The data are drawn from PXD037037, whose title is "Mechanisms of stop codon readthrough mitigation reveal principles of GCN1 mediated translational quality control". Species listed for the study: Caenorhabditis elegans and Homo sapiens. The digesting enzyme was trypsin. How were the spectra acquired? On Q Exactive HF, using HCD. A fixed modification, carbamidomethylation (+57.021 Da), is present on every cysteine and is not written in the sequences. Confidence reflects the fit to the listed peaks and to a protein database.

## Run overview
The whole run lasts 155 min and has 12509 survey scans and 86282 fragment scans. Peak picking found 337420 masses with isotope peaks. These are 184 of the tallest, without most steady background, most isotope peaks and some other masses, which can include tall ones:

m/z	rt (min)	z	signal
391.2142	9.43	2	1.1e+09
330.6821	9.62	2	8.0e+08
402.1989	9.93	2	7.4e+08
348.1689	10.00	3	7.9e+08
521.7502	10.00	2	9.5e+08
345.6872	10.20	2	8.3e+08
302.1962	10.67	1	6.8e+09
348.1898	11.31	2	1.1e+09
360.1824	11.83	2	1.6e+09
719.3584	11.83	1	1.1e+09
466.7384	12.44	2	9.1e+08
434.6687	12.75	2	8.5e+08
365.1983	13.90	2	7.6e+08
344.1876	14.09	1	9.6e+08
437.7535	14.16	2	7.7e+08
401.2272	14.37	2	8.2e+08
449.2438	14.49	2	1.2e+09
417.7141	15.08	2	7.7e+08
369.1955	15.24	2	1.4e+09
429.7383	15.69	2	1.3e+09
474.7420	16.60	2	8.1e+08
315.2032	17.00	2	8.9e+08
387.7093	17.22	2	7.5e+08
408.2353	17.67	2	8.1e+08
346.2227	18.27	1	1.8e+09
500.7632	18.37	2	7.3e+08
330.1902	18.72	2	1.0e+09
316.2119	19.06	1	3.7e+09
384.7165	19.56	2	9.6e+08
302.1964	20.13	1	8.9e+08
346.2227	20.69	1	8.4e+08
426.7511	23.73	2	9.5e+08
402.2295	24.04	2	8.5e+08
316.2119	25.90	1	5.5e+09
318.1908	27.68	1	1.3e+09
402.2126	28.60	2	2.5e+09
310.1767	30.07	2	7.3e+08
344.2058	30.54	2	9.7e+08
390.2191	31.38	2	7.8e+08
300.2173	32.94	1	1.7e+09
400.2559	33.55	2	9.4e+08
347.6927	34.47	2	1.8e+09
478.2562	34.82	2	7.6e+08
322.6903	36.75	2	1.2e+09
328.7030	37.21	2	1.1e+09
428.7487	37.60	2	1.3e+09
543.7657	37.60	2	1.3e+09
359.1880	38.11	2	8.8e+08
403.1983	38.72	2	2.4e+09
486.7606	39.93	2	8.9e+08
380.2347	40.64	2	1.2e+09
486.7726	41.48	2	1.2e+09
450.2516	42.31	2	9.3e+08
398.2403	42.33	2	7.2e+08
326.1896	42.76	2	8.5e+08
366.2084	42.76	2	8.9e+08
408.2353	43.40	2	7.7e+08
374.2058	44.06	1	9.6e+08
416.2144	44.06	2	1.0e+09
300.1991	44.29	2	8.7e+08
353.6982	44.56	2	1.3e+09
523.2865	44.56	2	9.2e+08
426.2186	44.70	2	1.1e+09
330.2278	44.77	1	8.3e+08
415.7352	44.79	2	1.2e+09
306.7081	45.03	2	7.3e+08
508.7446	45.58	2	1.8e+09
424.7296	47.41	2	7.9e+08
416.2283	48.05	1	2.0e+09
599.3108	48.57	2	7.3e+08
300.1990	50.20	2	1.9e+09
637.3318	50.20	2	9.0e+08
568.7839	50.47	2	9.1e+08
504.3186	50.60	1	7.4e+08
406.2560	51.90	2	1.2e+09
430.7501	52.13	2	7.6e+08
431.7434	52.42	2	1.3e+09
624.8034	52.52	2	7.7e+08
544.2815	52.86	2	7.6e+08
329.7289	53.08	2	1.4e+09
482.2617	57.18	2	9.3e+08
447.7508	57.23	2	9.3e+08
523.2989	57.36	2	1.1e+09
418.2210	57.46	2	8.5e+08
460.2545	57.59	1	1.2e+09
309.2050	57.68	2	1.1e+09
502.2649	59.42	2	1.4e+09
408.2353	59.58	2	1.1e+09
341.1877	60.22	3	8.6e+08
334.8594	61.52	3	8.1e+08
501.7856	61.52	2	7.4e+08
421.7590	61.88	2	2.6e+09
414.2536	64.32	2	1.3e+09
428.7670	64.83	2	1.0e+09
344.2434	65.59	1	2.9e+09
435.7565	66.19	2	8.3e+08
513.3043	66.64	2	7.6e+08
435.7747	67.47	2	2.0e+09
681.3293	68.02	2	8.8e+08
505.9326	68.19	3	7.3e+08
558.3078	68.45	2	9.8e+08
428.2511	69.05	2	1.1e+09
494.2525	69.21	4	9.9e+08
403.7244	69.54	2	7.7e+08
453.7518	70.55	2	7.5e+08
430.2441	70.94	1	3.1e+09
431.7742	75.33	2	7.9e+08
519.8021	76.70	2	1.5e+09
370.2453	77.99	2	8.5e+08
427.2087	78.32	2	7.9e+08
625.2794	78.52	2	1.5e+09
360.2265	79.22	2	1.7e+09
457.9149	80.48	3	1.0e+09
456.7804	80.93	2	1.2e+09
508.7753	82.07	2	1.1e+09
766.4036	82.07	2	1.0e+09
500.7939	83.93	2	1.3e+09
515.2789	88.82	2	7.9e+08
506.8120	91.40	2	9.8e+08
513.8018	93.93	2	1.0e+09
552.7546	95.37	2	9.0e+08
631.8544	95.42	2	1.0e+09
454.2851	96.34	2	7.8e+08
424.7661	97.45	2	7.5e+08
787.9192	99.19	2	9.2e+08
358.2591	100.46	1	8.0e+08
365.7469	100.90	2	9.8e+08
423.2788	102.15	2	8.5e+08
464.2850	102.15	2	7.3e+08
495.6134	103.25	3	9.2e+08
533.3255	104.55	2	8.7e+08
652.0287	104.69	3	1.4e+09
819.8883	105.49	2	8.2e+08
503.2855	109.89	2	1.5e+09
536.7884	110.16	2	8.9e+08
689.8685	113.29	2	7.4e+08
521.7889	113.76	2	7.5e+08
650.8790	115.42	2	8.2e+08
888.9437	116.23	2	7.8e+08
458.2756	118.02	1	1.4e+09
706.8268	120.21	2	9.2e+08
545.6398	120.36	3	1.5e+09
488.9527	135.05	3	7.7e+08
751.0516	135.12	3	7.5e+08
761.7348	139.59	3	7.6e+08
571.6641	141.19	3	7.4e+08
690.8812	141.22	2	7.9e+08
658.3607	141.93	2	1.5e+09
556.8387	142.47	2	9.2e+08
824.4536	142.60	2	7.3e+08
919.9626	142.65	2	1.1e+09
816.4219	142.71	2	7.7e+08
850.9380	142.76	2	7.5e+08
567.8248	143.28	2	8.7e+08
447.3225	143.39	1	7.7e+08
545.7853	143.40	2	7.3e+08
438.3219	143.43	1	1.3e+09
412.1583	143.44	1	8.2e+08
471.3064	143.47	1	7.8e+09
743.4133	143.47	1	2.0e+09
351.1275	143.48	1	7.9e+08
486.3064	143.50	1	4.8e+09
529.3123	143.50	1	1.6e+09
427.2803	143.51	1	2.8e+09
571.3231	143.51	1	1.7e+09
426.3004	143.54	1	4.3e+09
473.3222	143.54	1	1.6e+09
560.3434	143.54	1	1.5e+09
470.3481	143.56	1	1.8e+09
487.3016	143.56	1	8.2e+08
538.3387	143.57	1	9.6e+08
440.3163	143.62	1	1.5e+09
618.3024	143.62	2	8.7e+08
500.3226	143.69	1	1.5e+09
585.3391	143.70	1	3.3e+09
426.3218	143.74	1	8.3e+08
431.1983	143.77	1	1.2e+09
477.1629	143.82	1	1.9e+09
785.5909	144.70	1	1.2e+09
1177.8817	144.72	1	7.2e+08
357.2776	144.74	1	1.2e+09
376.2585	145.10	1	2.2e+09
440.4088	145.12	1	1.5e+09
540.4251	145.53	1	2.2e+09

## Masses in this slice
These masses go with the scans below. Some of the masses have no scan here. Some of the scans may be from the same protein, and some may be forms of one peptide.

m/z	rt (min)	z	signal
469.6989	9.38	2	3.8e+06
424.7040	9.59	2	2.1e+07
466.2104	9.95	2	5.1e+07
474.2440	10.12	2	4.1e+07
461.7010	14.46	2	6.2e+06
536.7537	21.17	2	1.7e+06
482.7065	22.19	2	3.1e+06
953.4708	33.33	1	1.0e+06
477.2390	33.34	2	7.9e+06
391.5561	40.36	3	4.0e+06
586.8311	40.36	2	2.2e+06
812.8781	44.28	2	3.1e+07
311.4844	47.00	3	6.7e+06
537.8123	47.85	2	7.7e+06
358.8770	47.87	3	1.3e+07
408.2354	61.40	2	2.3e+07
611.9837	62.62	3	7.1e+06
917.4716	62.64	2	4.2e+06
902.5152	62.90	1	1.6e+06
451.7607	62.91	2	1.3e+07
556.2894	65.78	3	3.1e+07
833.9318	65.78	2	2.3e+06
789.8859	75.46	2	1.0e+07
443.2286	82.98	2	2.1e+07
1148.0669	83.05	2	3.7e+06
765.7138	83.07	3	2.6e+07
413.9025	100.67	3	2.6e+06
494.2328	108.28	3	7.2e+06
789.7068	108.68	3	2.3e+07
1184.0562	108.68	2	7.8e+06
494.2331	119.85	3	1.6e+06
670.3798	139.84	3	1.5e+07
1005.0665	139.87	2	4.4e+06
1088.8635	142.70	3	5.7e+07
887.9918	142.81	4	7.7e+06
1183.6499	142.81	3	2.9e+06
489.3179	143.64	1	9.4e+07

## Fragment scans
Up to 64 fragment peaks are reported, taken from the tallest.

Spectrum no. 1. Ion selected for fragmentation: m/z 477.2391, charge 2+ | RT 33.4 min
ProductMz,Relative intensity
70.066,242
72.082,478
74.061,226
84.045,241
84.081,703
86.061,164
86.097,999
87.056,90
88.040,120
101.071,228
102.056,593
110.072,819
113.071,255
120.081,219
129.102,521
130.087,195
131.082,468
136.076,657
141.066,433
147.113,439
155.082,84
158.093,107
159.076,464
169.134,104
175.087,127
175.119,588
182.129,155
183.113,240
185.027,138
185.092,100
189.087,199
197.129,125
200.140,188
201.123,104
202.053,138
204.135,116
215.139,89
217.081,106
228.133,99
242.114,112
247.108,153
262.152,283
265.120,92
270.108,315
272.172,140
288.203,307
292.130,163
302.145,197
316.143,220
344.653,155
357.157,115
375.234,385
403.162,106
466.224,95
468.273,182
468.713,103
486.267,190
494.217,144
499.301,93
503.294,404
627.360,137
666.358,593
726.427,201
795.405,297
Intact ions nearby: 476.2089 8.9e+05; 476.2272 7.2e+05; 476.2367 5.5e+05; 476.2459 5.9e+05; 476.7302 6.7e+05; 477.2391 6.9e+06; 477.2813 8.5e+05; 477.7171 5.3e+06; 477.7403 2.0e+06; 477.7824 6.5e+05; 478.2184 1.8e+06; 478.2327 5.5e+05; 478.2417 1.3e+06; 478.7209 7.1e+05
Annotation:
175.119 → y1
262.152 → y2
375.234 → y3
503.294 → y4
666.358 → y5
795.405 → y6
159.076 → b2
158.093 → y1-NH3
486.267 → y4-NH3
141.066 → b2-H2O
270.108 → b3-H2O
131.082 → a2
74.061 → immonium T
84.045 → immonium E-H2O
86.097 → immonium L/I
101.071 → immonium Q
102.056 → immonium E
136.076 → immonium Y
Ranking: {"GTEYQLSR": "very high, 99%"}
Protein: Tyrosine--tRNA ligase (yars-1, G5ED95)

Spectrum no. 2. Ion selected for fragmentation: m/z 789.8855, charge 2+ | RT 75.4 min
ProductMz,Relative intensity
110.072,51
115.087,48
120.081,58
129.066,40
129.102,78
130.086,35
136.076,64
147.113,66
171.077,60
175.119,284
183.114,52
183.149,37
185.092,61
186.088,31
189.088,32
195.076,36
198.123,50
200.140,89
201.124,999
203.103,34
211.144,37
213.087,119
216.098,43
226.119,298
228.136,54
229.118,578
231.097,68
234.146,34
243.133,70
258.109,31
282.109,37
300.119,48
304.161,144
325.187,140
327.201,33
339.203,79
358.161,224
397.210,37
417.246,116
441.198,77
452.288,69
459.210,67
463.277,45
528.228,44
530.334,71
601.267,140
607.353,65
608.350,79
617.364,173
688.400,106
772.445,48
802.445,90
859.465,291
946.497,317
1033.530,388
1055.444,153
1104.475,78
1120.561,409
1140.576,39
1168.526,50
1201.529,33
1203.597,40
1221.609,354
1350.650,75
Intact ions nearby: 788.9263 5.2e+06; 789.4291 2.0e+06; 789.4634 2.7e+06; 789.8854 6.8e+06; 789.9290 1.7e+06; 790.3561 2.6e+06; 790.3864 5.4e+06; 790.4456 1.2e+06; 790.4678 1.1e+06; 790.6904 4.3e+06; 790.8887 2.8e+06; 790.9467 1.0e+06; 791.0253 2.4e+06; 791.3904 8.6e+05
Annotation:
175.119 → y1
304.161 → y2
417.246 → y3
530.334 → y4
617.364 → y5
688.400 → y6
802.445 → y7
859.465 → y8
946.497 → y9
1033.530 → y10
1120.561 → y11
1221.609 → y12
1350.650 → y13
229.118 → b2
358.161 → b3
459.210 → b4
1203.597 → y12-H2O
441.198 → b4-H2O
528.228 → b5-H2O
201.124 → a2
171.077 → int. TS-H2O
186.088 → int. NA
189.088 → int. TS
203.103 → int. ET-CO
213.087 → int. ET-H2O
231.097 → int. ET
243.133 → int. LE
Ranking: {"DLETSSSGNASLIER": "very high, 99%"}
Protein: Lamin-1 (lmn-1, Q21443)
Looks chimeric with: AYTGREFDDLPPEQQSEACR/3 at m/z 790.36, with b9 1055.444, y9 1104.475, b10 1168.526, y10 1201.529

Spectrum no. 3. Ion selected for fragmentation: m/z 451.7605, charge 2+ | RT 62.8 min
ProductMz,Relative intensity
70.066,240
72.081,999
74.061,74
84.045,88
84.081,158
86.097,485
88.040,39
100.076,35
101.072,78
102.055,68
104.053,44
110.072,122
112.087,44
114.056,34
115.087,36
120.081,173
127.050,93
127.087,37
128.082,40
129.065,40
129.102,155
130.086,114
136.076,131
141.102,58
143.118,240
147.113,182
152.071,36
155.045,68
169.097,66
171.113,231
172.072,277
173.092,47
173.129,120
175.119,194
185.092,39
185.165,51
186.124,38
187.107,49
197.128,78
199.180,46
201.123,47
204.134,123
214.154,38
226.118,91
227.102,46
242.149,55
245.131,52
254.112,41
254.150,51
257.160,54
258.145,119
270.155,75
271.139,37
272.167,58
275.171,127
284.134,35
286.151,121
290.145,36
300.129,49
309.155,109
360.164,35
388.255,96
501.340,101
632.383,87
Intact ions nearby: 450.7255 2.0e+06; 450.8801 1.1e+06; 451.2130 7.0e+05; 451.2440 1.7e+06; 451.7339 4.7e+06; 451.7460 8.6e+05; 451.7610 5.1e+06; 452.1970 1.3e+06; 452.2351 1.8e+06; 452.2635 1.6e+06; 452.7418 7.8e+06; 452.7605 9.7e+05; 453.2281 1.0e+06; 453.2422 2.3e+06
Annotation:
147.113 → y1
275.171 → y2
388.255 → y3
501.340 → y4
632.383 → y5
172.072 → b2
271.139 → b3
129.102 → y1-H2O
130.086 → y1-NH3
257.160 → y2-H2O
258.145 → y2-NH3
155.045 → b2-NH3
254.112 → b3-NH3
214.154 → int. LQ-CO
242.149 → int. LQ
245.131 → int. ML
72.081 → immonium V
84.045 → immonium Q-NH3
84.081 → immonium K-NH3
86.097 → immonium L/I
101.072 → immonium Q
104.053 → immonium M
Ranking: {"GNVMLLQK": "high, 90%"}

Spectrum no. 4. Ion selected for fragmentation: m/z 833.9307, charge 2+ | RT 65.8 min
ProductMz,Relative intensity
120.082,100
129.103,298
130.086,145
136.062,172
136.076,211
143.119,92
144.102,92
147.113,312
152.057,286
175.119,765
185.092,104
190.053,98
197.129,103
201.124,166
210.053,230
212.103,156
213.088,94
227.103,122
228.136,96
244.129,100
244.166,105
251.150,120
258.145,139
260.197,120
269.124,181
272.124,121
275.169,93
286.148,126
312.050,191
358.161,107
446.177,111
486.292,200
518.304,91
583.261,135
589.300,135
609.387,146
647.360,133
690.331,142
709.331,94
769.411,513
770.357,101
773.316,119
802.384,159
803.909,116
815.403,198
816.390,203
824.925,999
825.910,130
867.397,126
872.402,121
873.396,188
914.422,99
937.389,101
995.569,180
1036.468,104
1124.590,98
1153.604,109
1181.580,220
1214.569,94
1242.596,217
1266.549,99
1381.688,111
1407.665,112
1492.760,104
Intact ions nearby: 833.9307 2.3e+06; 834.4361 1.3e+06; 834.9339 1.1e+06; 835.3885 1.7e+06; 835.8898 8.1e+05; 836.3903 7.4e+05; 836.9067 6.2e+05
Annotation:
175.119 → y1
609.387 → y5
995.569 → y9
1124.590 → y10
1381.688 → y12
769.411 → y13²⁺
286.148 → b2
1242.596 → b11
690.331 → b12²⁺
1492.760 → b13
269.124 → b2-NH3
824.925 → prec-H2O²⁺
258.145 → int. AVS
Ranking: {"ERQEEAVSEAIHLR": "very high, 99%"}
Protein: Lamin-1 (lmn-1, Q21443)

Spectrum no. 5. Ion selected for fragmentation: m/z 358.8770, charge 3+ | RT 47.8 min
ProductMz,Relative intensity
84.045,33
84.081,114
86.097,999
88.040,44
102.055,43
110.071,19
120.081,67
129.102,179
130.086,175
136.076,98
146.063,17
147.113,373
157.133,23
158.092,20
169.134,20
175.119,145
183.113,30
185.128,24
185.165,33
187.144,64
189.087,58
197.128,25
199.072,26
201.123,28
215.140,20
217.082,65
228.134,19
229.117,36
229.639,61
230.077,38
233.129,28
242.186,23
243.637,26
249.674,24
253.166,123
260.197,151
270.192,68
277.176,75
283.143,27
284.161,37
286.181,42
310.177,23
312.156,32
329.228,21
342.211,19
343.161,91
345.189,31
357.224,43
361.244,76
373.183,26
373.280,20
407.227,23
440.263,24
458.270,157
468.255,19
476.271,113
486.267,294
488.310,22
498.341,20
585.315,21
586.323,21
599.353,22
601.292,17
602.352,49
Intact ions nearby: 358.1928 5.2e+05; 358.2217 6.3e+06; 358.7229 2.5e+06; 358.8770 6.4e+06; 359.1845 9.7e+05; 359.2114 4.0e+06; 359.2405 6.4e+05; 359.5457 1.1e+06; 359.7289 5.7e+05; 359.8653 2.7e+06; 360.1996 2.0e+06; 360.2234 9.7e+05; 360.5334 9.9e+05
Annotation:
147.113 → y1
260.197 → y2
361.244 → y3
476.271 → y4
270.192 → b2
357.224 → b3
486.267 → b4
243.637 → b4²⁺
599.353 → b5
129.102 → y1-H2O
130.086 → y1-NH3
242.186 → y2-H2O
253.166 → b2-NH3
468.255 → b4-H2O
329.228 → a3
458.270 → a4
187.144 → int. TL-CO
189.087 → int. SE-CO
197.128 → int. TL-H2O
199.072 → int. SE-H2O
201.123 → int. LD-CO
215.140 → int. TL
217.082 → int. SE
229.117 → int. LD
373.183 → int. RSE
84.045 → immonium E-H2O
84.081 → immonium K-NH3
86.097 → immonium L/I
88.040 → immonium D
102.055 → immonium E
Ranking: {"LRSELDTLK": "very high, 99%"}
Protein: Lamin-1 (lmn-1, Q21443)

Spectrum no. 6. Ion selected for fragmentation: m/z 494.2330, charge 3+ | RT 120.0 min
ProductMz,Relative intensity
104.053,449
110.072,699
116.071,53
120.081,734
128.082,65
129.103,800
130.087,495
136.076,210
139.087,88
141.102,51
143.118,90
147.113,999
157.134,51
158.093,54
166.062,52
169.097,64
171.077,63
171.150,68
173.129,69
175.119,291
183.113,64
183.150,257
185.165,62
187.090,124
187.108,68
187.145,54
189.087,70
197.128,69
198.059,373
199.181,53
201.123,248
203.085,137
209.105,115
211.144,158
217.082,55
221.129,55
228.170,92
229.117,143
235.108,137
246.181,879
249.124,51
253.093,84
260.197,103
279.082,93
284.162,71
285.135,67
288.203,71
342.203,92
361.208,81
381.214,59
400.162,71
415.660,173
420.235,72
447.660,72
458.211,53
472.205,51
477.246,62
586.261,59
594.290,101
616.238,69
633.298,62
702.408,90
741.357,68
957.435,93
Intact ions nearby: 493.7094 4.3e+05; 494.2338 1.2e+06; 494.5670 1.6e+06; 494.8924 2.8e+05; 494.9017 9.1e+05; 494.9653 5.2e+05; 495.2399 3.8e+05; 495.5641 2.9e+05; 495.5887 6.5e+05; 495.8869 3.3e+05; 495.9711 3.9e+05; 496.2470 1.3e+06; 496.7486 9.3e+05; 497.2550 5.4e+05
Annotation:
147.113 → y1
246.181 → y2
361.208 → y3
702.408 → y6
420.235 → y7²⁺
279.082 → b2
447.660 → b7²⁺
129.103 → y1-H2O
130.087 → y1-NH3
228.170 → y2-H2O
189.087 → int. SE-CO
201.123 → int. DL-CO
217.082 → int. SE
229.117 → int. DL
253.093 → int. HD
285.135 → int. FH
342.203 → int. DLL
400.162 → int. FHD
104.053 → immonium M
110.072 → immonium H
120.081 → immonium F
Ranking: {"M(+15.99)MSEFHDLLDVK": "low, 50%", "MM(+15.99)SEFHDLLDVK": "low, 45%"}
Protein: Lamin-1 (lmn-1, Q21443)

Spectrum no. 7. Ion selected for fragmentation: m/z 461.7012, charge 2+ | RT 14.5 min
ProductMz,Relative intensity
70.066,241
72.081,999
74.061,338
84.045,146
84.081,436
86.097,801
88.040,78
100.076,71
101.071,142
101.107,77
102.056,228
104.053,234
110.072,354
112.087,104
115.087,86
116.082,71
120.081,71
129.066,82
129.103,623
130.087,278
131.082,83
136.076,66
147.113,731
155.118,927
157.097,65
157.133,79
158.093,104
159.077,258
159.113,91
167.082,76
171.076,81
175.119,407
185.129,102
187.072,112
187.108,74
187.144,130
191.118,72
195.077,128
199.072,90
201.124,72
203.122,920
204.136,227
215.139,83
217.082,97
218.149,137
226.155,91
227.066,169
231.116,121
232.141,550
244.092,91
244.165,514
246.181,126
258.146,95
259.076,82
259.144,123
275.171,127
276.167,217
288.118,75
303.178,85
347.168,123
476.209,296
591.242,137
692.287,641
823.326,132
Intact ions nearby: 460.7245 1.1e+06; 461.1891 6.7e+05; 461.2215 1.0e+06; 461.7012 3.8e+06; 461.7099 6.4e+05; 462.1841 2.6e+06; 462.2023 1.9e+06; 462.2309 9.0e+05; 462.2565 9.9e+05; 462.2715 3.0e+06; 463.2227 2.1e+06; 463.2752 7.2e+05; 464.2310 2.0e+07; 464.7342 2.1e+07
Annotation:
175.119 → y1
232.141 → y2
347.168 → y3
476.209 → y4
591.242 → y5
692.287 → y6
823.326 → y7
231.116 → b2
158.093 → y1-NH3
203.122 → a2
72.081 → immonium V
74.061 → immonium T
84.045 → immonium E-H2O
88.040 → immonium D
102.056 → immonium E
104.053 → immonium M
112.087 → immonium R-NH3
Ranking: {"VMTDEN(+0.98)GR": "very high, 99%"}
Protein: Polyadenylate-binding protein (Q17350)

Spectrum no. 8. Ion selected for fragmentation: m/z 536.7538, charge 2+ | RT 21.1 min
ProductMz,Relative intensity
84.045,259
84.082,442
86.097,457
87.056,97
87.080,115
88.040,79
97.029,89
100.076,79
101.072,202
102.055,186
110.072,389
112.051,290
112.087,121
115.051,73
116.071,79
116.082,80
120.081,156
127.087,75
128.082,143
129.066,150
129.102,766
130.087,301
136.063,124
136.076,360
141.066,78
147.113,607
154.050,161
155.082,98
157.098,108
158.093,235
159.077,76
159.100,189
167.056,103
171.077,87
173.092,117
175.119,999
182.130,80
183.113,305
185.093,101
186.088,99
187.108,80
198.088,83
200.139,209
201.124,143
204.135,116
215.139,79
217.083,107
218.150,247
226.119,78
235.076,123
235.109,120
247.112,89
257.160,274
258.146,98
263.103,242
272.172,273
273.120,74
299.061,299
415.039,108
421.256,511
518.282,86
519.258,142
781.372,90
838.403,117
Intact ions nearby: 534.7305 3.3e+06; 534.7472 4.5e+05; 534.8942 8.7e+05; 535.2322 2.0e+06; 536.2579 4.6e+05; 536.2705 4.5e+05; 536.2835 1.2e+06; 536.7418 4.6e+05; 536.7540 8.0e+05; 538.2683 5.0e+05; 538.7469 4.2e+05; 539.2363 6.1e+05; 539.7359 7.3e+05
Annotation:
147.113 → y1
218.150 → y2
129.102 → y1-H2O
130.087 → y1-NH3
201.124 → y2-NH3
781.372 → y7-CH4SO
101.072 → a1
200.139 → a2
84.045 → immonium Q-NH3
84.082 → immonium K-NH3
88.040 → immonium D
136.076 → immonium Y
Ranking: {"QVDM(+15.99)TTYAK": "high, 90%"}
Protein: Lamin-1 (lmn-1, Q21443)

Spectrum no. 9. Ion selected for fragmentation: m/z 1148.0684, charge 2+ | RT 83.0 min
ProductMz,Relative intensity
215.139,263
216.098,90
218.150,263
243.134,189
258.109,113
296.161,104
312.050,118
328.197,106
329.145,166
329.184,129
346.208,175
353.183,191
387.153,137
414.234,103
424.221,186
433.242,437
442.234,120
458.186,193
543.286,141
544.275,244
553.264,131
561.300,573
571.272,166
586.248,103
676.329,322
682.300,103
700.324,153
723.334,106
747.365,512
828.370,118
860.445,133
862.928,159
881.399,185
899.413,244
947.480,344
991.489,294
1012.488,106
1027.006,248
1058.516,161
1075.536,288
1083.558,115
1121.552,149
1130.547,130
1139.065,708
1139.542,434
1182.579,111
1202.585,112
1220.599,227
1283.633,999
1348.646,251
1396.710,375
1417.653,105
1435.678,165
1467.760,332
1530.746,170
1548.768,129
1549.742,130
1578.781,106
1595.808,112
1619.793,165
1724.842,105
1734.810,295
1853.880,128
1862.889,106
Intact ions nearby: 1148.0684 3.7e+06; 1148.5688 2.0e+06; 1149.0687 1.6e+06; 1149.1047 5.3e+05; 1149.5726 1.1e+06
Annotation:
218.150 → y2
346.208 → y3
433.242 → y4
561.300 → y5
676.329 → y6
747.365 → y7
860.445 → y8
947.480 → y9
1075.536 → y10
1283.633 → y12
1396.710 → y13
1467.760 → y14
1595.808 → y15
1724.842 → y16
862.928 → y16²⁺
1853.880 → y17
991.489 → y19²⁺
1027.006 → y20²⁺
1083.558 → y21²⁺
243.134 → b2
442.234 → b5
571.272 → b6
700.324 → b7
828.370 → b8
899.413 → b9
1012.488 → b10
1220.599 → b12
1348.646 → b13
1435.678 → b14
1548.768 → b15
1619.793 → b16
1734.810 → b17
1862.889 → b18
328.197 → y3-H2O
329.184 → y3-NH3
543.286 → y5-H2O
544.275 → y5-NH3
1058.516 → y10-NH3
1578.781 → y15-NH3
296.161 → b3-H2O
353.183 → b4-H2O
424.221 → b5-H2O
553.264 → b6-H2O
682.300 → b7-H2O
881.399 → b9-H2O
1202.585 → b12-H2O
1417.653 → b14-H2O
1530.746 → b15-H2O
215.139 → a2
414.234 → a5
1139.065 → prec-H2O²⁺
1139.542 → prec-NH3²⁺
216.098 → int. QS
258.109 → int. EQ
329.145 → int. EQA
387.153 → int. EEQ
458.186 → int. AEEQ
Ranking: {"ELAGAEEQALHAQSIADQSQAK": "very high, 99%"}
Protein: Lamin-1 (lmn-1, Q21443)

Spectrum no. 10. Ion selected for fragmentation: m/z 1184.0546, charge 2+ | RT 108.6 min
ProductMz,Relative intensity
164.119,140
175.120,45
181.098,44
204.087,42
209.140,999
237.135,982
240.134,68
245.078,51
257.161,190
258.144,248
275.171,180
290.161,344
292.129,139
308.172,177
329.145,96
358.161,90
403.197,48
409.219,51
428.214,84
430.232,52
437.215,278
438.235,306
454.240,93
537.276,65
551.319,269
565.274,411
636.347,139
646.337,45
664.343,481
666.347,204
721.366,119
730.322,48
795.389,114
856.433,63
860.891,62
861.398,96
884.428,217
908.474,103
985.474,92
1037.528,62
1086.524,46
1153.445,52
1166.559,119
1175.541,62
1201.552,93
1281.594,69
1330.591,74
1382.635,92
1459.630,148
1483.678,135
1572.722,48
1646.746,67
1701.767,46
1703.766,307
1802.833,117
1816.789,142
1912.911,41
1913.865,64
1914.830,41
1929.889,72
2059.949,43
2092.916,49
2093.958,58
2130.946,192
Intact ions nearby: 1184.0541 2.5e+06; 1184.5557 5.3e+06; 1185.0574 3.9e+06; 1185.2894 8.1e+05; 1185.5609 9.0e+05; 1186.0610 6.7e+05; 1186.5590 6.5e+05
Annotation:
275.171 → y2
438.235 → y3
551.319 → y4
666.347 → y5
795.389 → y6
908.474 → y7
1166.559 → y9
1281.594 → y10
1382.635 → y11
1483.678 → y12
1646.746 → y13
1703.766 → y14
1802.833 → y15
2059.949 → y17
237.135 → b2
308.172 → b3
437.215 → b4
565.274 → b5
664.343 → b6
721.366 → b7
884.428 → b8
985.474 → b9
1086.524 → b10
1201.552 → b11
1330.591 → b12
1459.630 → b13
730.322 → b13²⁺
1572.722 → b14
1701.767 → b15
1816.789 → b16
1929.889 → b17
257.161 → y2-H2O
258.144 → y2-NH3
1913.865 → y16-NH3
290.161 → b3-H2O
646.337 → b6-H2O
209.140 → a2
409.219 → a4
537.276 → a5
636.347 → a6
856.433 → a8
1175.541 → prec-NH3²⁺
245.078 → int. DE
292.129 → int. YQ
329.145 → int. AEQ
358.161 → int. LED
428.214 → int. VAEQ
Ranking: {"HVAEQVGYTTDEELEDLYQK": "very high, 99%"}
Protein: Eukaryotic translation initiation factor 2 subunit 1 (eif-2alpha, Q9BKU3)

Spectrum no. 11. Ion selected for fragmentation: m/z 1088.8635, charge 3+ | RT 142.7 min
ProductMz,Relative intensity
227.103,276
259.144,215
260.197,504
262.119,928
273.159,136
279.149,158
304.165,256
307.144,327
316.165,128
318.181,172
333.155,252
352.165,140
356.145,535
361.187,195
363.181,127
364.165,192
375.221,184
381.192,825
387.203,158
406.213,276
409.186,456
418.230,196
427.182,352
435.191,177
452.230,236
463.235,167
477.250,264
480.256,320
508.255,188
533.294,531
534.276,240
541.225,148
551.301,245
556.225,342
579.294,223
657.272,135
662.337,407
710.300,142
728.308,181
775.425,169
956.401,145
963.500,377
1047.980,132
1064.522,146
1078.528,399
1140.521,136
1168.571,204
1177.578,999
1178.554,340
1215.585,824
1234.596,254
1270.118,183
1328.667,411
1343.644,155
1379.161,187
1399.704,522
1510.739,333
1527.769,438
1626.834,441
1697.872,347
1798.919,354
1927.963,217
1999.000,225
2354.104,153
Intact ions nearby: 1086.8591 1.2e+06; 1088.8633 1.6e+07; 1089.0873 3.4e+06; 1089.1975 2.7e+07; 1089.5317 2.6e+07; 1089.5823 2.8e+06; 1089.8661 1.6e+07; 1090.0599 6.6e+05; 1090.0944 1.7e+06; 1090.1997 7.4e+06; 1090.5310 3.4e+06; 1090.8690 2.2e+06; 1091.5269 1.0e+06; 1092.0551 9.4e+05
Annotation:
260.197 → y2
375.221 → y3
533.294 → y5
662.337 → y6
775.425 → y7
963.500 → y9
1078.528 → y10
1215.585 → y11
1328.667 → y12
1399.704 → y13
1527.769 → y14
1626.834 → y15
1697.872 → y16
1798.919 → y17
1927.963 → y18
1999.000 → y19
1064.522 → y20²⁺
1177.578 → y22²⁺
1234.596 → y23²⁺
1270.118 → y24²⁺
1343.644 → y25²⁺
1379.161 → y26²⁺
262.119 → b3
409.186 → b4
508.255 → b5
579.294 → b6
1510.739 → y14-NH3
1168.571 → y22-H2O²⁺
381.192 → a4
551.301 → a6
227.103 → int. PE
304.165 → int. GFV
318.181 → int. FVA
333.155 → int. FAN
352.165 → int. FGF
356.145 → int. PEE
427.182 → int. PEEA
556.225 → int. PEEAE
657.272 → int. PEEAET
Ranking: {"GFGFVAFANPEEAETAVQALHDSTIEGTDLK": "very high, 99%"}
Protein: Polyadenylate-binding protein (Q17350)

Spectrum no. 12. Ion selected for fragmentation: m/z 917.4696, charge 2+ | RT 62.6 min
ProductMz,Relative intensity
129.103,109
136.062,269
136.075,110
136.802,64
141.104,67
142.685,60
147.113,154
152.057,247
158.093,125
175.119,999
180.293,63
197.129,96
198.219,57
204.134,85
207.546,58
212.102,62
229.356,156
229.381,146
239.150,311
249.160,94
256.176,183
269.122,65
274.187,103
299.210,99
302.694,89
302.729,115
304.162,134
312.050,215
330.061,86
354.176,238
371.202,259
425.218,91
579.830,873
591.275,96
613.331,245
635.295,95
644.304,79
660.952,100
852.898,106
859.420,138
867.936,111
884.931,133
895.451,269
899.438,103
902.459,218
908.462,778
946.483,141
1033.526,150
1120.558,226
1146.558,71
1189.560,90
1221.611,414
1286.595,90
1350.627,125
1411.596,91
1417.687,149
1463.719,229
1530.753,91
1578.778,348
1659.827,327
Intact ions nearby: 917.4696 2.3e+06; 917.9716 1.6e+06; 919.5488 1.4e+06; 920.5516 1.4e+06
Compared with scan 2, the neutral mass is about 255.17 Da heavier. Recurring here: that scan's y1, y2, y9, y10, y11, y12 and y13. Shifted by that mass: scan 2's b3 to 613.331 (b5 here).
Annotation:
175.119 → y1
304.162 → y2
946.483 → y9
1033.526 → y10
1120.558 → y11
1221.611 → y12
1350.627 → y13
1463.719 → y14
1578.778 → y15
867.936 → y16²⁺
256.176 → b2
371.202 → b3
613.331 → b5
1146.558 → b11
1417.687 → b14
1530.753 → b15
1659.827 → b16
158.093 → y1-NH3
859.420 → y16-NH3²⁺
239.150 → b2-NH3
354.176 → b3-NH3
1286.595 → b13-H2O
644.304 → b13-NH3²⁺
908.462 → prec-H2O²⁺
Ranking: {"VRDLETSSSGNASLIER": "very high, 99%"}
Protein: Lamin-1 (lmn-1, Q21443)

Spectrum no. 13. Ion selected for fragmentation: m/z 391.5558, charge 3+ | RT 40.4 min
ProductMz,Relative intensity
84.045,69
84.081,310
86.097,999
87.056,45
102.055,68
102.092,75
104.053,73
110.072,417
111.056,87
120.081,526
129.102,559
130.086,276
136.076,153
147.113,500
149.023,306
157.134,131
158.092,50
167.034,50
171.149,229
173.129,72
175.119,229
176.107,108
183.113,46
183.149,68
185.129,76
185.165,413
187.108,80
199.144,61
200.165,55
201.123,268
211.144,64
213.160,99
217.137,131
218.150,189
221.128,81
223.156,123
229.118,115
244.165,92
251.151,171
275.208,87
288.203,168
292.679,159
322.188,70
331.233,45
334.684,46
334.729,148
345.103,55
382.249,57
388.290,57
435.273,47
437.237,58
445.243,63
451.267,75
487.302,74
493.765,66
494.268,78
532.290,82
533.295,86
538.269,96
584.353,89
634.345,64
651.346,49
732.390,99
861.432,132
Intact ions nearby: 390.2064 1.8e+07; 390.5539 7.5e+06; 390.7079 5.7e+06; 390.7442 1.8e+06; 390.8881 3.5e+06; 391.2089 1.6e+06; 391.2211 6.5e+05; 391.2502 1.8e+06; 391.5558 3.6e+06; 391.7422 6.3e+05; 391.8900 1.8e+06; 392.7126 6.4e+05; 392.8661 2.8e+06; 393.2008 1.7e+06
Annotation:
147.113 → y1
275.208 → y2
388.290 → y3
732.390 → y6
861.432 → y7
213.160 → b2
129.102 → y1-H2O
130.086 → y1-NH3
185.165 → a2
345.103 → int. NDD
84.045 → immonium E-H2O
84.081 → immonium K-NH3
86.097 → immonium L/I
87.056 → immonium N
102.055 → immonium E
Ranking: {"LVVENDDLKK": "very high, 99%"}
Protein: Lamin-1 (lmn-1, Q21443)

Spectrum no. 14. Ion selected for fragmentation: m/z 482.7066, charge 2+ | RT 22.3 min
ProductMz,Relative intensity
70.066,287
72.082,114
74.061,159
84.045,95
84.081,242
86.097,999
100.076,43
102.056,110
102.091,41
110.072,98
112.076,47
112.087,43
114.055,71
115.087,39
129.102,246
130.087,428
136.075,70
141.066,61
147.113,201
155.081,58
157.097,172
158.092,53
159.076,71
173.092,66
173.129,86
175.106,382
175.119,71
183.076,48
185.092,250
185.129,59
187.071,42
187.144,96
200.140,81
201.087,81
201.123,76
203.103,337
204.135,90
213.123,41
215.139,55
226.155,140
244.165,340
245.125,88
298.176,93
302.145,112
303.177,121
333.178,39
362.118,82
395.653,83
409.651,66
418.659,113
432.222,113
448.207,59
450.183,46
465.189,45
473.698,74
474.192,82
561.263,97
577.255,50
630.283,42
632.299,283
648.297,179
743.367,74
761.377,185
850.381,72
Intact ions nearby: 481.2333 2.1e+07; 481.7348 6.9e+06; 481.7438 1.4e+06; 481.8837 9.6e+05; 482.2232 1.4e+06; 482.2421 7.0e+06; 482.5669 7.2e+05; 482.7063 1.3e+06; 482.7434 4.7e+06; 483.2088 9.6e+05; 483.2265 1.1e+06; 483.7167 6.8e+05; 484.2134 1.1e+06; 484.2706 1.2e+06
Annotation:
147.113 → y1
333.178 → y3
448.207 → y4
577.255 → y5
129.102 → y1-H2O
130.087 → y1-NH3
200.140 → y2-H2O
201.123 → y2-NH3
102.056 → a1
84.045 → immonium E-H2O
84.081 → immonium K-NH3
Ranking: {"EEQEDDAK isolated at M+1": "moderate, 65%", "EGEDAEWK isolated at M+1": "very low, 5%"}
Protein: Prion-like-(Q/N-rich)-domain-bearing protein (pqn-15, P91094), if the peptide is right

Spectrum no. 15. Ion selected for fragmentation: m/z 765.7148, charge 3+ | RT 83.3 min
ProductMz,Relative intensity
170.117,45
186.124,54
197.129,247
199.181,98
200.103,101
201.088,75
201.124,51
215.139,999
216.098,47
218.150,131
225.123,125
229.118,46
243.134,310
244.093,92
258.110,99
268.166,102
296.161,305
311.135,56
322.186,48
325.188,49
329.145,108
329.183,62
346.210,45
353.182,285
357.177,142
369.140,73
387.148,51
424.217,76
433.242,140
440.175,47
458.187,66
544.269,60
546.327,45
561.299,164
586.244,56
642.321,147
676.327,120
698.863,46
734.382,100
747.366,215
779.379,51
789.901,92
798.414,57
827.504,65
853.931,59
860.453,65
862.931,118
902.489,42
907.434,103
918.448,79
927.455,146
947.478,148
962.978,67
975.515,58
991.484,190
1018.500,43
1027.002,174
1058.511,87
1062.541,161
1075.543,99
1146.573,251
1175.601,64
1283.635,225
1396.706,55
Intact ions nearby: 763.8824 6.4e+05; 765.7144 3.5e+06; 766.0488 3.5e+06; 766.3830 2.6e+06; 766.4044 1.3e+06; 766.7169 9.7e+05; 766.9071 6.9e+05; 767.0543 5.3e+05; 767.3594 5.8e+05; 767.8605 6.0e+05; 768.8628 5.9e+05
Same neutral mass as scan 9, at another charge and at about the same time. Shared peaks include scan 9's y8, y9, y10, y12, y13, y16²⁺, y19²⁺ and y20²⁺.
Annotation:
218.150 → y2
346.210 → y3
433.242 → y4
561.299 → y5
676.327 → y6
747.366 → y7
860.453 → y8
947.478 → y9
1075.543 → y10
1146.573 → y11
1283.635 → y12
642.321 → y12²⁺
1396.706 → y13
698.863 → y13²⁺
734.382 → y14²⁺
798.414 → y15²⁺
862.931 → y16²⁺
927.455 → y17²⁺
962.978 → y18²⁺
991.484 → y19²⁺
1027.002 → y20²⁺
243.134 → b2
201.124 → y2-NH3
329.183 → y3-NH3
544.269 → y5-NH3
1058.511 → y10-NH3
789.901 → y15-NH3²⁺
853.931 → y16-H2O²⁺
918.448 → y17-H2O²⁺
225.123 → b2-H2O
296.161 → b3-H2O
353.182 → b4-H2O
424.217 → b5-H2O
215.139 → a2
200.103 → int. QA
201.088 → int. AE
216.098 → int. QS
244.093 → int. DQ
258.110 → int. EQ
311.135 → int. EQA-H2O
322.186 → int. ALH
329.145 → int. EQA
369.140 → int. EEQ-H2O
387.148 → int. EEQ
458.187 → int. AEEQ
Ranking: {"ELAGAEEQALHAQSIADQSQAK": "very high, 99%"}
Protein: Lamin-1 (lmn-1, Q21443)

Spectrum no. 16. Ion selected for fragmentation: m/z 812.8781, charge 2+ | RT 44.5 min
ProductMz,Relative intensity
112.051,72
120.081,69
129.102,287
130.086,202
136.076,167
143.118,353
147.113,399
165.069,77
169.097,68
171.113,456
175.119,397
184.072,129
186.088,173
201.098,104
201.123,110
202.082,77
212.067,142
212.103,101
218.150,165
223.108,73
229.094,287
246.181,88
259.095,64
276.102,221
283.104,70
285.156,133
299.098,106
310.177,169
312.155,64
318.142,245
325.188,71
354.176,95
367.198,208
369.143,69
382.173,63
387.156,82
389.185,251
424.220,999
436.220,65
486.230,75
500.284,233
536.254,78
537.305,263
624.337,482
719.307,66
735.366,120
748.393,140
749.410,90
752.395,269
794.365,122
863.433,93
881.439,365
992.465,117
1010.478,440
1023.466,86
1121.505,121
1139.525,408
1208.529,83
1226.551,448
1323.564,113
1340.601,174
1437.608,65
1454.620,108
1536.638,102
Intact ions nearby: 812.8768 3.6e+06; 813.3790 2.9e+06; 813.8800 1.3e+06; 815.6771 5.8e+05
Annotation:
147.113 → y1
310.177 → y2
367.198 → y3
424.220 → y4
537.305 → y5
624.337 → y6
752.395 → y7
881.439 → y8
1010.478 → y9
1139.525 → y10
1226.551 → y11
1340.601 → y12
171.113 → b2
285.156 → b3
486.230 → b5
129.102 → y1-H2O
130.086 → y1-NH3
735.366 → y7-NH3
863.433 → y8-H2O
992.465 → y9-H2O
1121.505 → y10-H2O
1323.564 → y12-NH3
1437.608 → y13-NH3
719.307 → y13-NH3²⁺
382.173 → b4-NH3
143.118 → a2
184.072 → int. NS-H2O
186.088 → int. AN
201.098 → int. NN-CO
201.123 → int. SI
202.082 → int. NS
229.094 → int. NN
259.095 → int. EE
136.076 → immonium Y
Ranking: {"VANNSEEEQSIGGYK": "very high, 99%"}
Protein: Lamin-1 (lmn-1, Q21443)

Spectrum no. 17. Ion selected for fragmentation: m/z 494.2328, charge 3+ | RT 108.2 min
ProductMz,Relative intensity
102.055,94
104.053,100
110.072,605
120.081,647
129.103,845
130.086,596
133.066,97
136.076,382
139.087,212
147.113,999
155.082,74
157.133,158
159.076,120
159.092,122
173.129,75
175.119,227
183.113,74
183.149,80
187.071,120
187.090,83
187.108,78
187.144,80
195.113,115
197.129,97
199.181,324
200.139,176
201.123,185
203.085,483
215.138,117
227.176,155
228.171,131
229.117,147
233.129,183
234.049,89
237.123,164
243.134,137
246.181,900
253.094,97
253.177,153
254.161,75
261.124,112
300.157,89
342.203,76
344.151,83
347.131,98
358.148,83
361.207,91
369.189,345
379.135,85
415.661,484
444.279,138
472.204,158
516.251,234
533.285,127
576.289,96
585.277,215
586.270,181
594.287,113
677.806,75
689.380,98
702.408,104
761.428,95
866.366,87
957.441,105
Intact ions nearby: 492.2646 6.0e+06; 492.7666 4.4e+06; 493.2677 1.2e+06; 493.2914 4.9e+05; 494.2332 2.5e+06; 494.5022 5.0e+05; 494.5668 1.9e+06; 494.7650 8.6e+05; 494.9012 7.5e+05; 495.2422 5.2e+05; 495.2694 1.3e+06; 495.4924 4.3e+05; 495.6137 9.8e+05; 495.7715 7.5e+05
Annotation:
147.113 → y1
246.181 → y2
361.207 → y3
702.408 → y6
129.103 → y1-H2O
130.086 → y1-NH3
228.171 → y2-H2O
342.203 → int. DLL
102.055 → immonium E
104.053 → immonium M
110.072 → immonium H
120.081 → immonium F
Ranking: {"M(+15.99)MSEFHDLLDVK": "low, 50%", "MM(+15.99)SEFHDLLDVK": "low, 40%"}
Protein: Lamin-1 (lmn-1, Q21443)

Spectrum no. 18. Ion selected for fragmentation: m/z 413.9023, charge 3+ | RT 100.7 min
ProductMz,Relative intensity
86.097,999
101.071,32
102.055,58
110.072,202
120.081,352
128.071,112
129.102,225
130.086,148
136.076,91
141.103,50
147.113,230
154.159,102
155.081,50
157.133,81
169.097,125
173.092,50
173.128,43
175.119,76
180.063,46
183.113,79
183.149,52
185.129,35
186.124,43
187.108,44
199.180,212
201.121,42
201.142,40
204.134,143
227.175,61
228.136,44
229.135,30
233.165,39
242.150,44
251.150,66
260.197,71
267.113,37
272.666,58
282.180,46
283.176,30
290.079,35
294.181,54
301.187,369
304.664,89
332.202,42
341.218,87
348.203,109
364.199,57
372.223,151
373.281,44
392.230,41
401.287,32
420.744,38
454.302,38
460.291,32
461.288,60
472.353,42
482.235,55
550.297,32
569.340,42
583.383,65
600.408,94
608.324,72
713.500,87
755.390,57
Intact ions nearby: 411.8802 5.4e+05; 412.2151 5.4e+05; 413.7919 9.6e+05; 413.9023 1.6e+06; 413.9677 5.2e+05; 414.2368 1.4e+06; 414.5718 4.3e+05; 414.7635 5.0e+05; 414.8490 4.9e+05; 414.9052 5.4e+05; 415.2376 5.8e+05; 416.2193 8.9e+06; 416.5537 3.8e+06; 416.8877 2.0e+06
Annotation:
147.113 → y1
204.134 → y2
301.187 → y3
372.223 → y4
348.203 → b3
461.288 → b4
608.324 → b5
304.664 → b5²⁺
755.390 → b6
129.102 → y1-H2O
130.086 → y1-NH3
186.124 → y2-H2O
187.108 → y2-NH3
283.176 → y3-H2O
183.149 → a2
141.103 → int. AP-CO
155.081 → int. PG
157.133 → int. IA-CO
169.097 → int. AP
185.129 → int. IA
251.150 → int. LH
282.180 → int. IAP
86.097 → immonium L/I
110.072 → immonium H
120.081 → immonium F
Ranking: {"PLHLM(+15.99)FIAPGK": "very high, 98%"}
Protein: Tyrosine--tRNA ligase (yars-1, G5ED95)

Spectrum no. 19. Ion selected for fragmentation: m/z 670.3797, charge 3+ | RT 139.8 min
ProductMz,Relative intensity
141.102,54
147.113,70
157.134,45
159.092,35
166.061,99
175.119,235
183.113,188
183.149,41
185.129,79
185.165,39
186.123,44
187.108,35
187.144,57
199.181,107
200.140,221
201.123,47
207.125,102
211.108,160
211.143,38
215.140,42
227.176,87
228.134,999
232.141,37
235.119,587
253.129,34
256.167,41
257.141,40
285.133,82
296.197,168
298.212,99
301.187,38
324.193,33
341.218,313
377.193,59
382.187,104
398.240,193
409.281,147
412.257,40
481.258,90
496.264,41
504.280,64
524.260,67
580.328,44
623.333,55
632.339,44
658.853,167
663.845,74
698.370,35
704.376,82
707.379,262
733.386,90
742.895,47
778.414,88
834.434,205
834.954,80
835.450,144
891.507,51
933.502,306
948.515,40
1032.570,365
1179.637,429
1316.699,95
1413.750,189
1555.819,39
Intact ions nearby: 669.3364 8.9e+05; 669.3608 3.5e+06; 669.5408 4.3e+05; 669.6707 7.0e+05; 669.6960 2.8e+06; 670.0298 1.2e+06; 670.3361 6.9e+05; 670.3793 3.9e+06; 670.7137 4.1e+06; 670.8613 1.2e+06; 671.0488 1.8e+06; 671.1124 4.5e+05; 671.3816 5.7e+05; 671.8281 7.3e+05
Annotation:
175.119 → y1
504.280 → y4
632.339 → y5
733.386 → y6
834.434 → y7
933.502 → y8
1032.570 → y9
1179.637 → y10
1316.699 → y11
658.853 → y11²⁺
1413.750 → y12
707.379 → y12²⁺
742.895 → y13²⁺
1555.819 → y14
778.414 → y14²⁺
834.954 → y15²⁺
891.507 → y16²⁺
948.515 → y17²⁺
228.134 → b2
341.218 → b3
698.370 → y12-H2O²⁺
211.108 → b2-NH3
324.193 → b3-NH3
200.140 → a2
157.134 → int. IA-CO
183.113 → int. VT-H2O
185.129 → int. IA
187.144 → int. TL-CO
199.181 → int. LI-CO
201.123 → int. VT
207.125 → int. PH-CO
215.140 → int. TL
227.176 → int. LI
235.119 → int. PH
256.167 → int. IAA
257.141 → int. HF-CO
285.133 → int. HF
298.212 → int. LIA
377.193 → int. AAPH
382.187 → int. PHF
412.257 → int. NLIA
481.258 → int. PHFV
580.328 → int. PHFVV
835.450 → y15²⁺ 13C
Ranking: {"INLIAAPHFVVTTQTLDR": "very high, 99%"}
Protein: Eukaryotic translation initiation factor 2 subunit 1 (eif-2alpha, Q9BKU3)

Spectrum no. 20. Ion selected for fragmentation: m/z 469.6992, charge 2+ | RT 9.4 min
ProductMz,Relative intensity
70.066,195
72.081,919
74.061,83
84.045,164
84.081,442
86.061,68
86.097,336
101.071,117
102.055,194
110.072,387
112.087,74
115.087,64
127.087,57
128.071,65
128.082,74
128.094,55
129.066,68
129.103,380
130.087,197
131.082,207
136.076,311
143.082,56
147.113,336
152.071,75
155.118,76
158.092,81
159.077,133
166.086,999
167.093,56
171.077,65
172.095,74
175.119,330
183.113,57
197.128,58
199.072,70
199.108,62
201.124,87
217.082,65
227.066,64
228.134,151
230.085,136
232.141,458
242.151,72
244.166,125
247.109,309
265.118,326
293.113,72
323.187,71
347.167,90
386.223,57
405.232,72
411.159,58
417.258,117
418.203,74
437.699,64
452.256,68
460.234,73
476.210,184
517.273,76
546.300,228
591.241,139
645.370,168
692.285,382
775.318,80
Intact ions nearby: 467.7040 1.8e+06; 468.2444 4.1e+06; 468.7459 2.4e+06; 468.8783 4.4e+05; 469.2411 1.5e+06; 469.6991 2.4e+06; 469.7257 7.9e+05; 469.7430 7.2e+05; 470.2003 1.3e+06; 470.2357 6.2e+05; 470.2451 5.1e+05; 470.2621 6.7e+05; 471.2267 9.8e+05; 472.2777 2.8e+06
Against scan 7, the neutral mass is about 16.00 Da heavier. The peaks in common include scan 7's y1, y2, y3, y4, y5 and y6. Moved by the same mass: that scan's b2 to 247.109.
Annotation:
175.119 → y1
232.141 → y2
347.167 → y3
476.210 → y4
591.241 → y5
692.285 → y6
247.109 → b2
158.092 → y1-NH3
775.318 → y7-CH4SO
411.159 → y7-H2O²⁺
183.113 → b2-CH4SO
437.699 → prec-CH4SO²⁺
72.081 → immonium V
74.061 → immonium T
84.045 → immonium E-H2O
102.055 → immonium E
112.087 → immonium R-NH3
Ranking: {"VM(+15.99)TDEN(+0.98)GR": "very high, 99%"}
Protein: Polyadenylate-binding protein (Q17350)

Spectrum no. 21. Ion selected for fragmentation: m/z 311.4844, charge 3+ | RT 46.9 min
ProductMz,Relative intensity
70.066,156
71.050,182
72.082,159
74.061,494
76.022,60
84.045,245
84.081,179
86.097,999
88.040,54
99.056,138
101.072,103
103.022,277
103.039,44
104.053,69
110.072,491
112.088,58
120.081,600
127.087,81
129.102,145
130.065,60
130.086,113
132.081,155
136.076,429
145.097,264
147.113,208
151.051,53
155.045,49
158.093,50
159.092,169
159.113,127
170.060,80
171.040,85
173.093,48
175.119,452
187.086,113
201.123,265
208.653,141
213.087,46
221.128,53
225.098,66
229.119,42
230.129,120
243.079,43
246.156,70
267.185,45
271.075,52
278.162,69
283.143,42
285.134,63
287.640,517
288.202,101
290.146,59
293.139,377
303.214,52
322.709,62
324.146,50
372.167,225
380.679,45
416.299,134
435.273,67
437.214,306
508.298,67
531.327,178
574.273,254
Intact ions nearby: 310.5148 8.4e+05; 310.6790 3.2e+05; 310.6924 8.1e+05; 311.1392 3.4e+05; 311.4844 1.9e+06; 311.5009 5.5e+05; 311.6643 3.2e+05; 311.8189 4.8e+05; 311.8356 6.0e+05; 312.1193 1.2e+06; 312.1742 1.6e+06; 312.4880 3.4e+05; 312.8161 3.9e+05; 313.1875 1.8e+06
Annotation:
175.119 → y1
290.146 → y2
437.214 → y3
574.273 → y4
287.640 → y4²⁺
380.679 → y5²⁺
173.093 → b2
158.093 → y1-NH3
372.167 → y5-NH3²⁺
74.061 → a1
145.097 → a2
88.040 → immonium D
110.072 → immonium H
112.088 → immonium R-NH3
120.081 → immonium F
159.092 → immonium W
Ranking: {"TAWHFDR": "very high, 99%"}
Protein: Eukaryotic translation initiation factor 2 subunit 1 (eif-2alpha, Q9BKU3)

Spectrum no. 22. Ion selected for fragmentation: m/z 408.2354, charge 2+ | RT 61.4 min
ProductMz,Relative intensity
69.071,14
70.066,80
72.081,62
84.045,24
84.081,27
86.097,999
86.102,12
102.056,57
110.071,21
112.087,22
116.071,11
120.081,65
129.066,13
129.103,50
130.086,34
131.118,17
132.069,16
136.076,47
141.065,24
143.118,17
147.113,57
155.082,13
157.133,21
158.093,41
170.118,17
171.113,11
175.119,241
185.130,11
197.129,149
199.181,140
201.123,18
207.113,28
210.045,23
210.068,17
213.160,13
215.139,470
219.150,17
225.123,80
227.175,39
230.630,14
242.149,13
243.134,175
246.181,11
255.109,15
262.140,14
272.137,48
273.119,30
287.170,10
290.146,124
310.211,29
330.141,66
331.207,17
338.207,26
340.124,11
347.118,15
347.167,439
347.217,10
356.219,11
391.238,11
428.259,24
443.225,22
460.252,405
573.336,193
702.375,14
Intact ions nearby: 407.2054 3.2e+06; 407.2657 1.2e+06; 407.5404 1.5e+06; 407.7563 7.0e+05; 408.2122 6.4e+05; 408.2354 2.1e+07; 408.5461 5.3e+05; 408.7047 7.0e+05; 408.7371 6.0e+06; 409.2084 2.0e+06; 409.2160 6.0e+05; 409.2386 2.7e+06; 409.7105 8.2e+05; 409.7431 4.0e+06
Annotation: -
Ranking: unidentified

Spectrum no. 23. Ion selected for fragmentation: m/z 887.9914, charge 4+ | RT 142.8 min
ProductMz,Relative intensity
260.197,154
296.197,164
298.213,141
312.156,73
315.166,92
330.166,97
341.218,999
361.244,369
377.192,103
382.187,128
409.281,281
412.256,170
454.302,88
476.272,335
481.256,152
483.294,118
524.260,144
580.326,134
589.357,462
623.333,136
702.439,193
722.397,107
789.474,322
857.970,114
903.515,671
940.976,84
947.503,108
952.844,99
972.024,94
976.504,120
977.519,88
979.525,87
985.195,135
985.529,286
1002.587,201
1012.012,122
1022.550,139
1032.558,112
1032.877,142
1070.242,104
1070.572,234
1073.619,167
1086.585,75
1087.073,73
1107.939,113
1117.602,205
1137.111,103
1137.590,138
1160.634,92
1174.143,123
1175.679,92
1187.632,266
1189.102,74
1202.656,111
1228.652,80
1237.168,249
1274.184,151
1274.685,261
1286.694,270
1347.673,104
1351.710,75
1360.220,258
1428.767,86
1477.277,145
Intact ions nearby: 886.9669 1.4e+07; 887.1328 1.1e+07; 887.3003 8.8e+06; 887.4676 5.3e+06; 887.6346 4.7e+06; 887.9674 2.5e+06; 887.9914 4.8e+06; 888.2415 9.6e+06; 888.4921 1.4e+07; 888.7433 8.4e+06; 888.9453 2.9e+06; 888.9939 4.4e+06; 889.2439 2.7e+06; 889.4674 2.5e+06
Compared with scan 19, the neutral mass is about 1539.82 Da heavier. The peaks in common include that scan's b3. Shifted by that mass, divided by the ion's charge: that scan's y11²⁺ to 1428.767 (y26²⁺ here), y12²⁺ to 1477.277 (y27²⁺ here).
Annotation:
260.197 → y2
361.244 → y3
476.272 → y4
589.357 → y5
702.439 → y6
789.474 → y7
903.515 → y8
1002.587 → y9
1073.619 → y10
1202.656 → y11
857.970 → y16²⁺
972.024 → y18²⁺
1022.550 → y19²⁺
1086.585 → y20²⁺
1137.111 → y21²⁺
1187.632 → y22²⁺
1237.168 → y23²⁺
1286.694 → y24²⁺
1360.220 → y25²⁺
1428.767 → y26²⁺
952.844 → y26³⁺
1477.277 → y27²⁺
985.195 → y27³⁺
1032.558 → y29³⁺
1070.242 → y30³⁺
1107.939 → y31³⁺
341.218 → b3
454.302 → b4
1117.602 → b21²⁺
1174.143 → b22²⁺
1274.184 → b24²⁺
1228.652 → y23-NH3²⁺
1351.710 → y25-NH3²⁺
298.213 → int. LIA
312.156 → int. TLD-H2O
315.166 → int. NSI
330.166 → int. TLD
377.192 → int. AAPH
382.187 → int. PHF
412.256 → int. NLIA
481.256 → int. PHFV
580.326 → int. PHFVV
985.529 → y27³⁺ 13C
1070.572 → y30³⁺ 13C
1274.685 → b24²⁺ 13C
Ranking: {"INLIAAPHFVVTTQTLDREGGIEAVNSILDTIK": "very high, 99%"}
Protein: Eukaryotic translation initiation factor 2 subunit 1 (eif-2alpha, Q9BKU3)

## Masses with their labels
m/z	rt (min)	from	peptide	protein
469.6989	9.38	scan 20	VM(+15.99)TDEN(+0.98)GR	Polyadenylate-binding protein (Q17350)
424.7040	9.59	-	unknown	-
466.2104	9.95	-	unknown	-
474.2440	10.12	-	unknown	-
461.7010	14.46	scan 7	VMTDEN(+0.98)GR	Polyadenylate-binding protein (Q17350)
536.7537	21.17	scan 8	QVDM(+15.99)TTYAK	lmn-1
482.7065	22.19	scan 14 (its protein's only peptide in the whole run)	EEQEDDAK isolated at M+1 (uncertain)	pqn-15, if the peptide is right (rests on one peptide)
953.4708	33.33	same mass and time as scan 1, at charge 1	GTEYQLSR	yars-1
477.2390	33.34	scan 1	GTEYQLSR	yars-1
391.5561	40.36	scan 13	LVVENDDLKK	lmn-1
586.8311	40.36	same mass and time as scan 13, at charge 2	LVVENDDLKK	lmn-1
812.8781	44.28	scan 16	VANNSEEEQSIGGYK	lmn-1
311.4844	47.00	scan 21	TAWHFDR	eif-2alpha
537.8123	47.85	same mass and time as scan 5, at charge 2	LRSELDTLK	lmn-1
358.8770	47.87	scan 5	LRSELDTLK	lmn-1
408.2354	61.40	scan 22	unknown	-
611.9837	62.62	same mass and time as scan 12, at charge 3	VRDLETSSSGNASLIER	lmn-1
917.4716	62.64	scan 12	VRDLETSSSGNASLIER	lmn-1
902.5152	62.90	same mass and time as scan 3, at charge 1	GNVMLLQK	-
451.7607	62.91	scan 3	GNVMLLQK	-
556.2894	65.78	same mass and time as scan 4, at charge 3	ERQEEAVSEAIHLR	lmn-1
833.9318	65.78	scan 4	ERQEEAVSEAIHLR	lmn-1
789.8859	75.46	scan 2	DLETSSSGNASLIER	lmn-1
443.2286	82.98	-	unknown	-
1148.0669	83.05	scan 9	ELAGAEEQALHAQSIADQSQAK	lmn-1
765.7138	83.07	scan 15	ELAGAEEQALHAQSIADQSQAK	lmn-1
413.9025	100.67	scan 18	PLHLM(+15.99)FIAPGK	yars-1
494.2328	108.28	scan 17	M(+15.99)MSEFHDLLDVK (site uncertain)	lmn-1
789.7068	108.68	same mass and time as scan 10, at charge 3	HVAEQVGYTTDEELEDLYQK	eif-2alpha
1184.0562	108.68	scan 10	HVAEQVGYTTDEELEDLYQK	eif-2alpha
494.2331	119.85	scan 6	M(+15.99)MSEFHDLLDVK (site uncertain)	lmn-1
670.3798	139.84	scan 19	INLIAAPHFVVTTQTLDR	eif-2alpha
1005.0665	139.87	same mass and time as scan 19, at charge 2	INLIAAPHFVVTTQTLDR	eif-2alpha
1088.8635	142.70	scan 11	GFGFVAFANPEEAETAVQALHDSTIEGTDLK	Polyadenylate-binding protein (Q17350)
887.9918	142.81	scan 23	INLIAAPHFVVTTQTLDREGGIEAVNSILDTIK	eif-2alpha
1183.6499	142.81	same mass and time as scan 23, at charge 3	INLIAAPHFVVTTQTLDREGGIEAVNSILDTIK	eif-2alpha
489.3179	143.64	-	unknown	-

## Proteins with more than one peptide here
- Scans 1 and 18: 2 peptides of Tyrosine--tRNA ligase (yars-1, G5ED95). These scans cover residues 131-138 and 403-413 of its 722 residues.
- Scans 2, 4, 5, 6, 8, 9, 12, 13, 15, 16 and 17: 9 peptides of Lamin-1 (lmn-1, Q21443). These scans cover residues 140-161, 172-181, 237-245, 290-303, 306-331, 355-366 and 461-475 of its 566 residues.
- Scans 7, 11 and 20: 2 peptides of Polyadenylate-binding protein (Q17350). These scans cover residues 253-283 and 348-355 of its 646 residues.
- Scans 10, 19, 21 and 23: 4 peptides of Eukaryotic translation initiation factor 2 subunit 1 (eif-2alpha, Q9BKU3). These scans cover residues 111-137 and 223-255 of its 342 residues.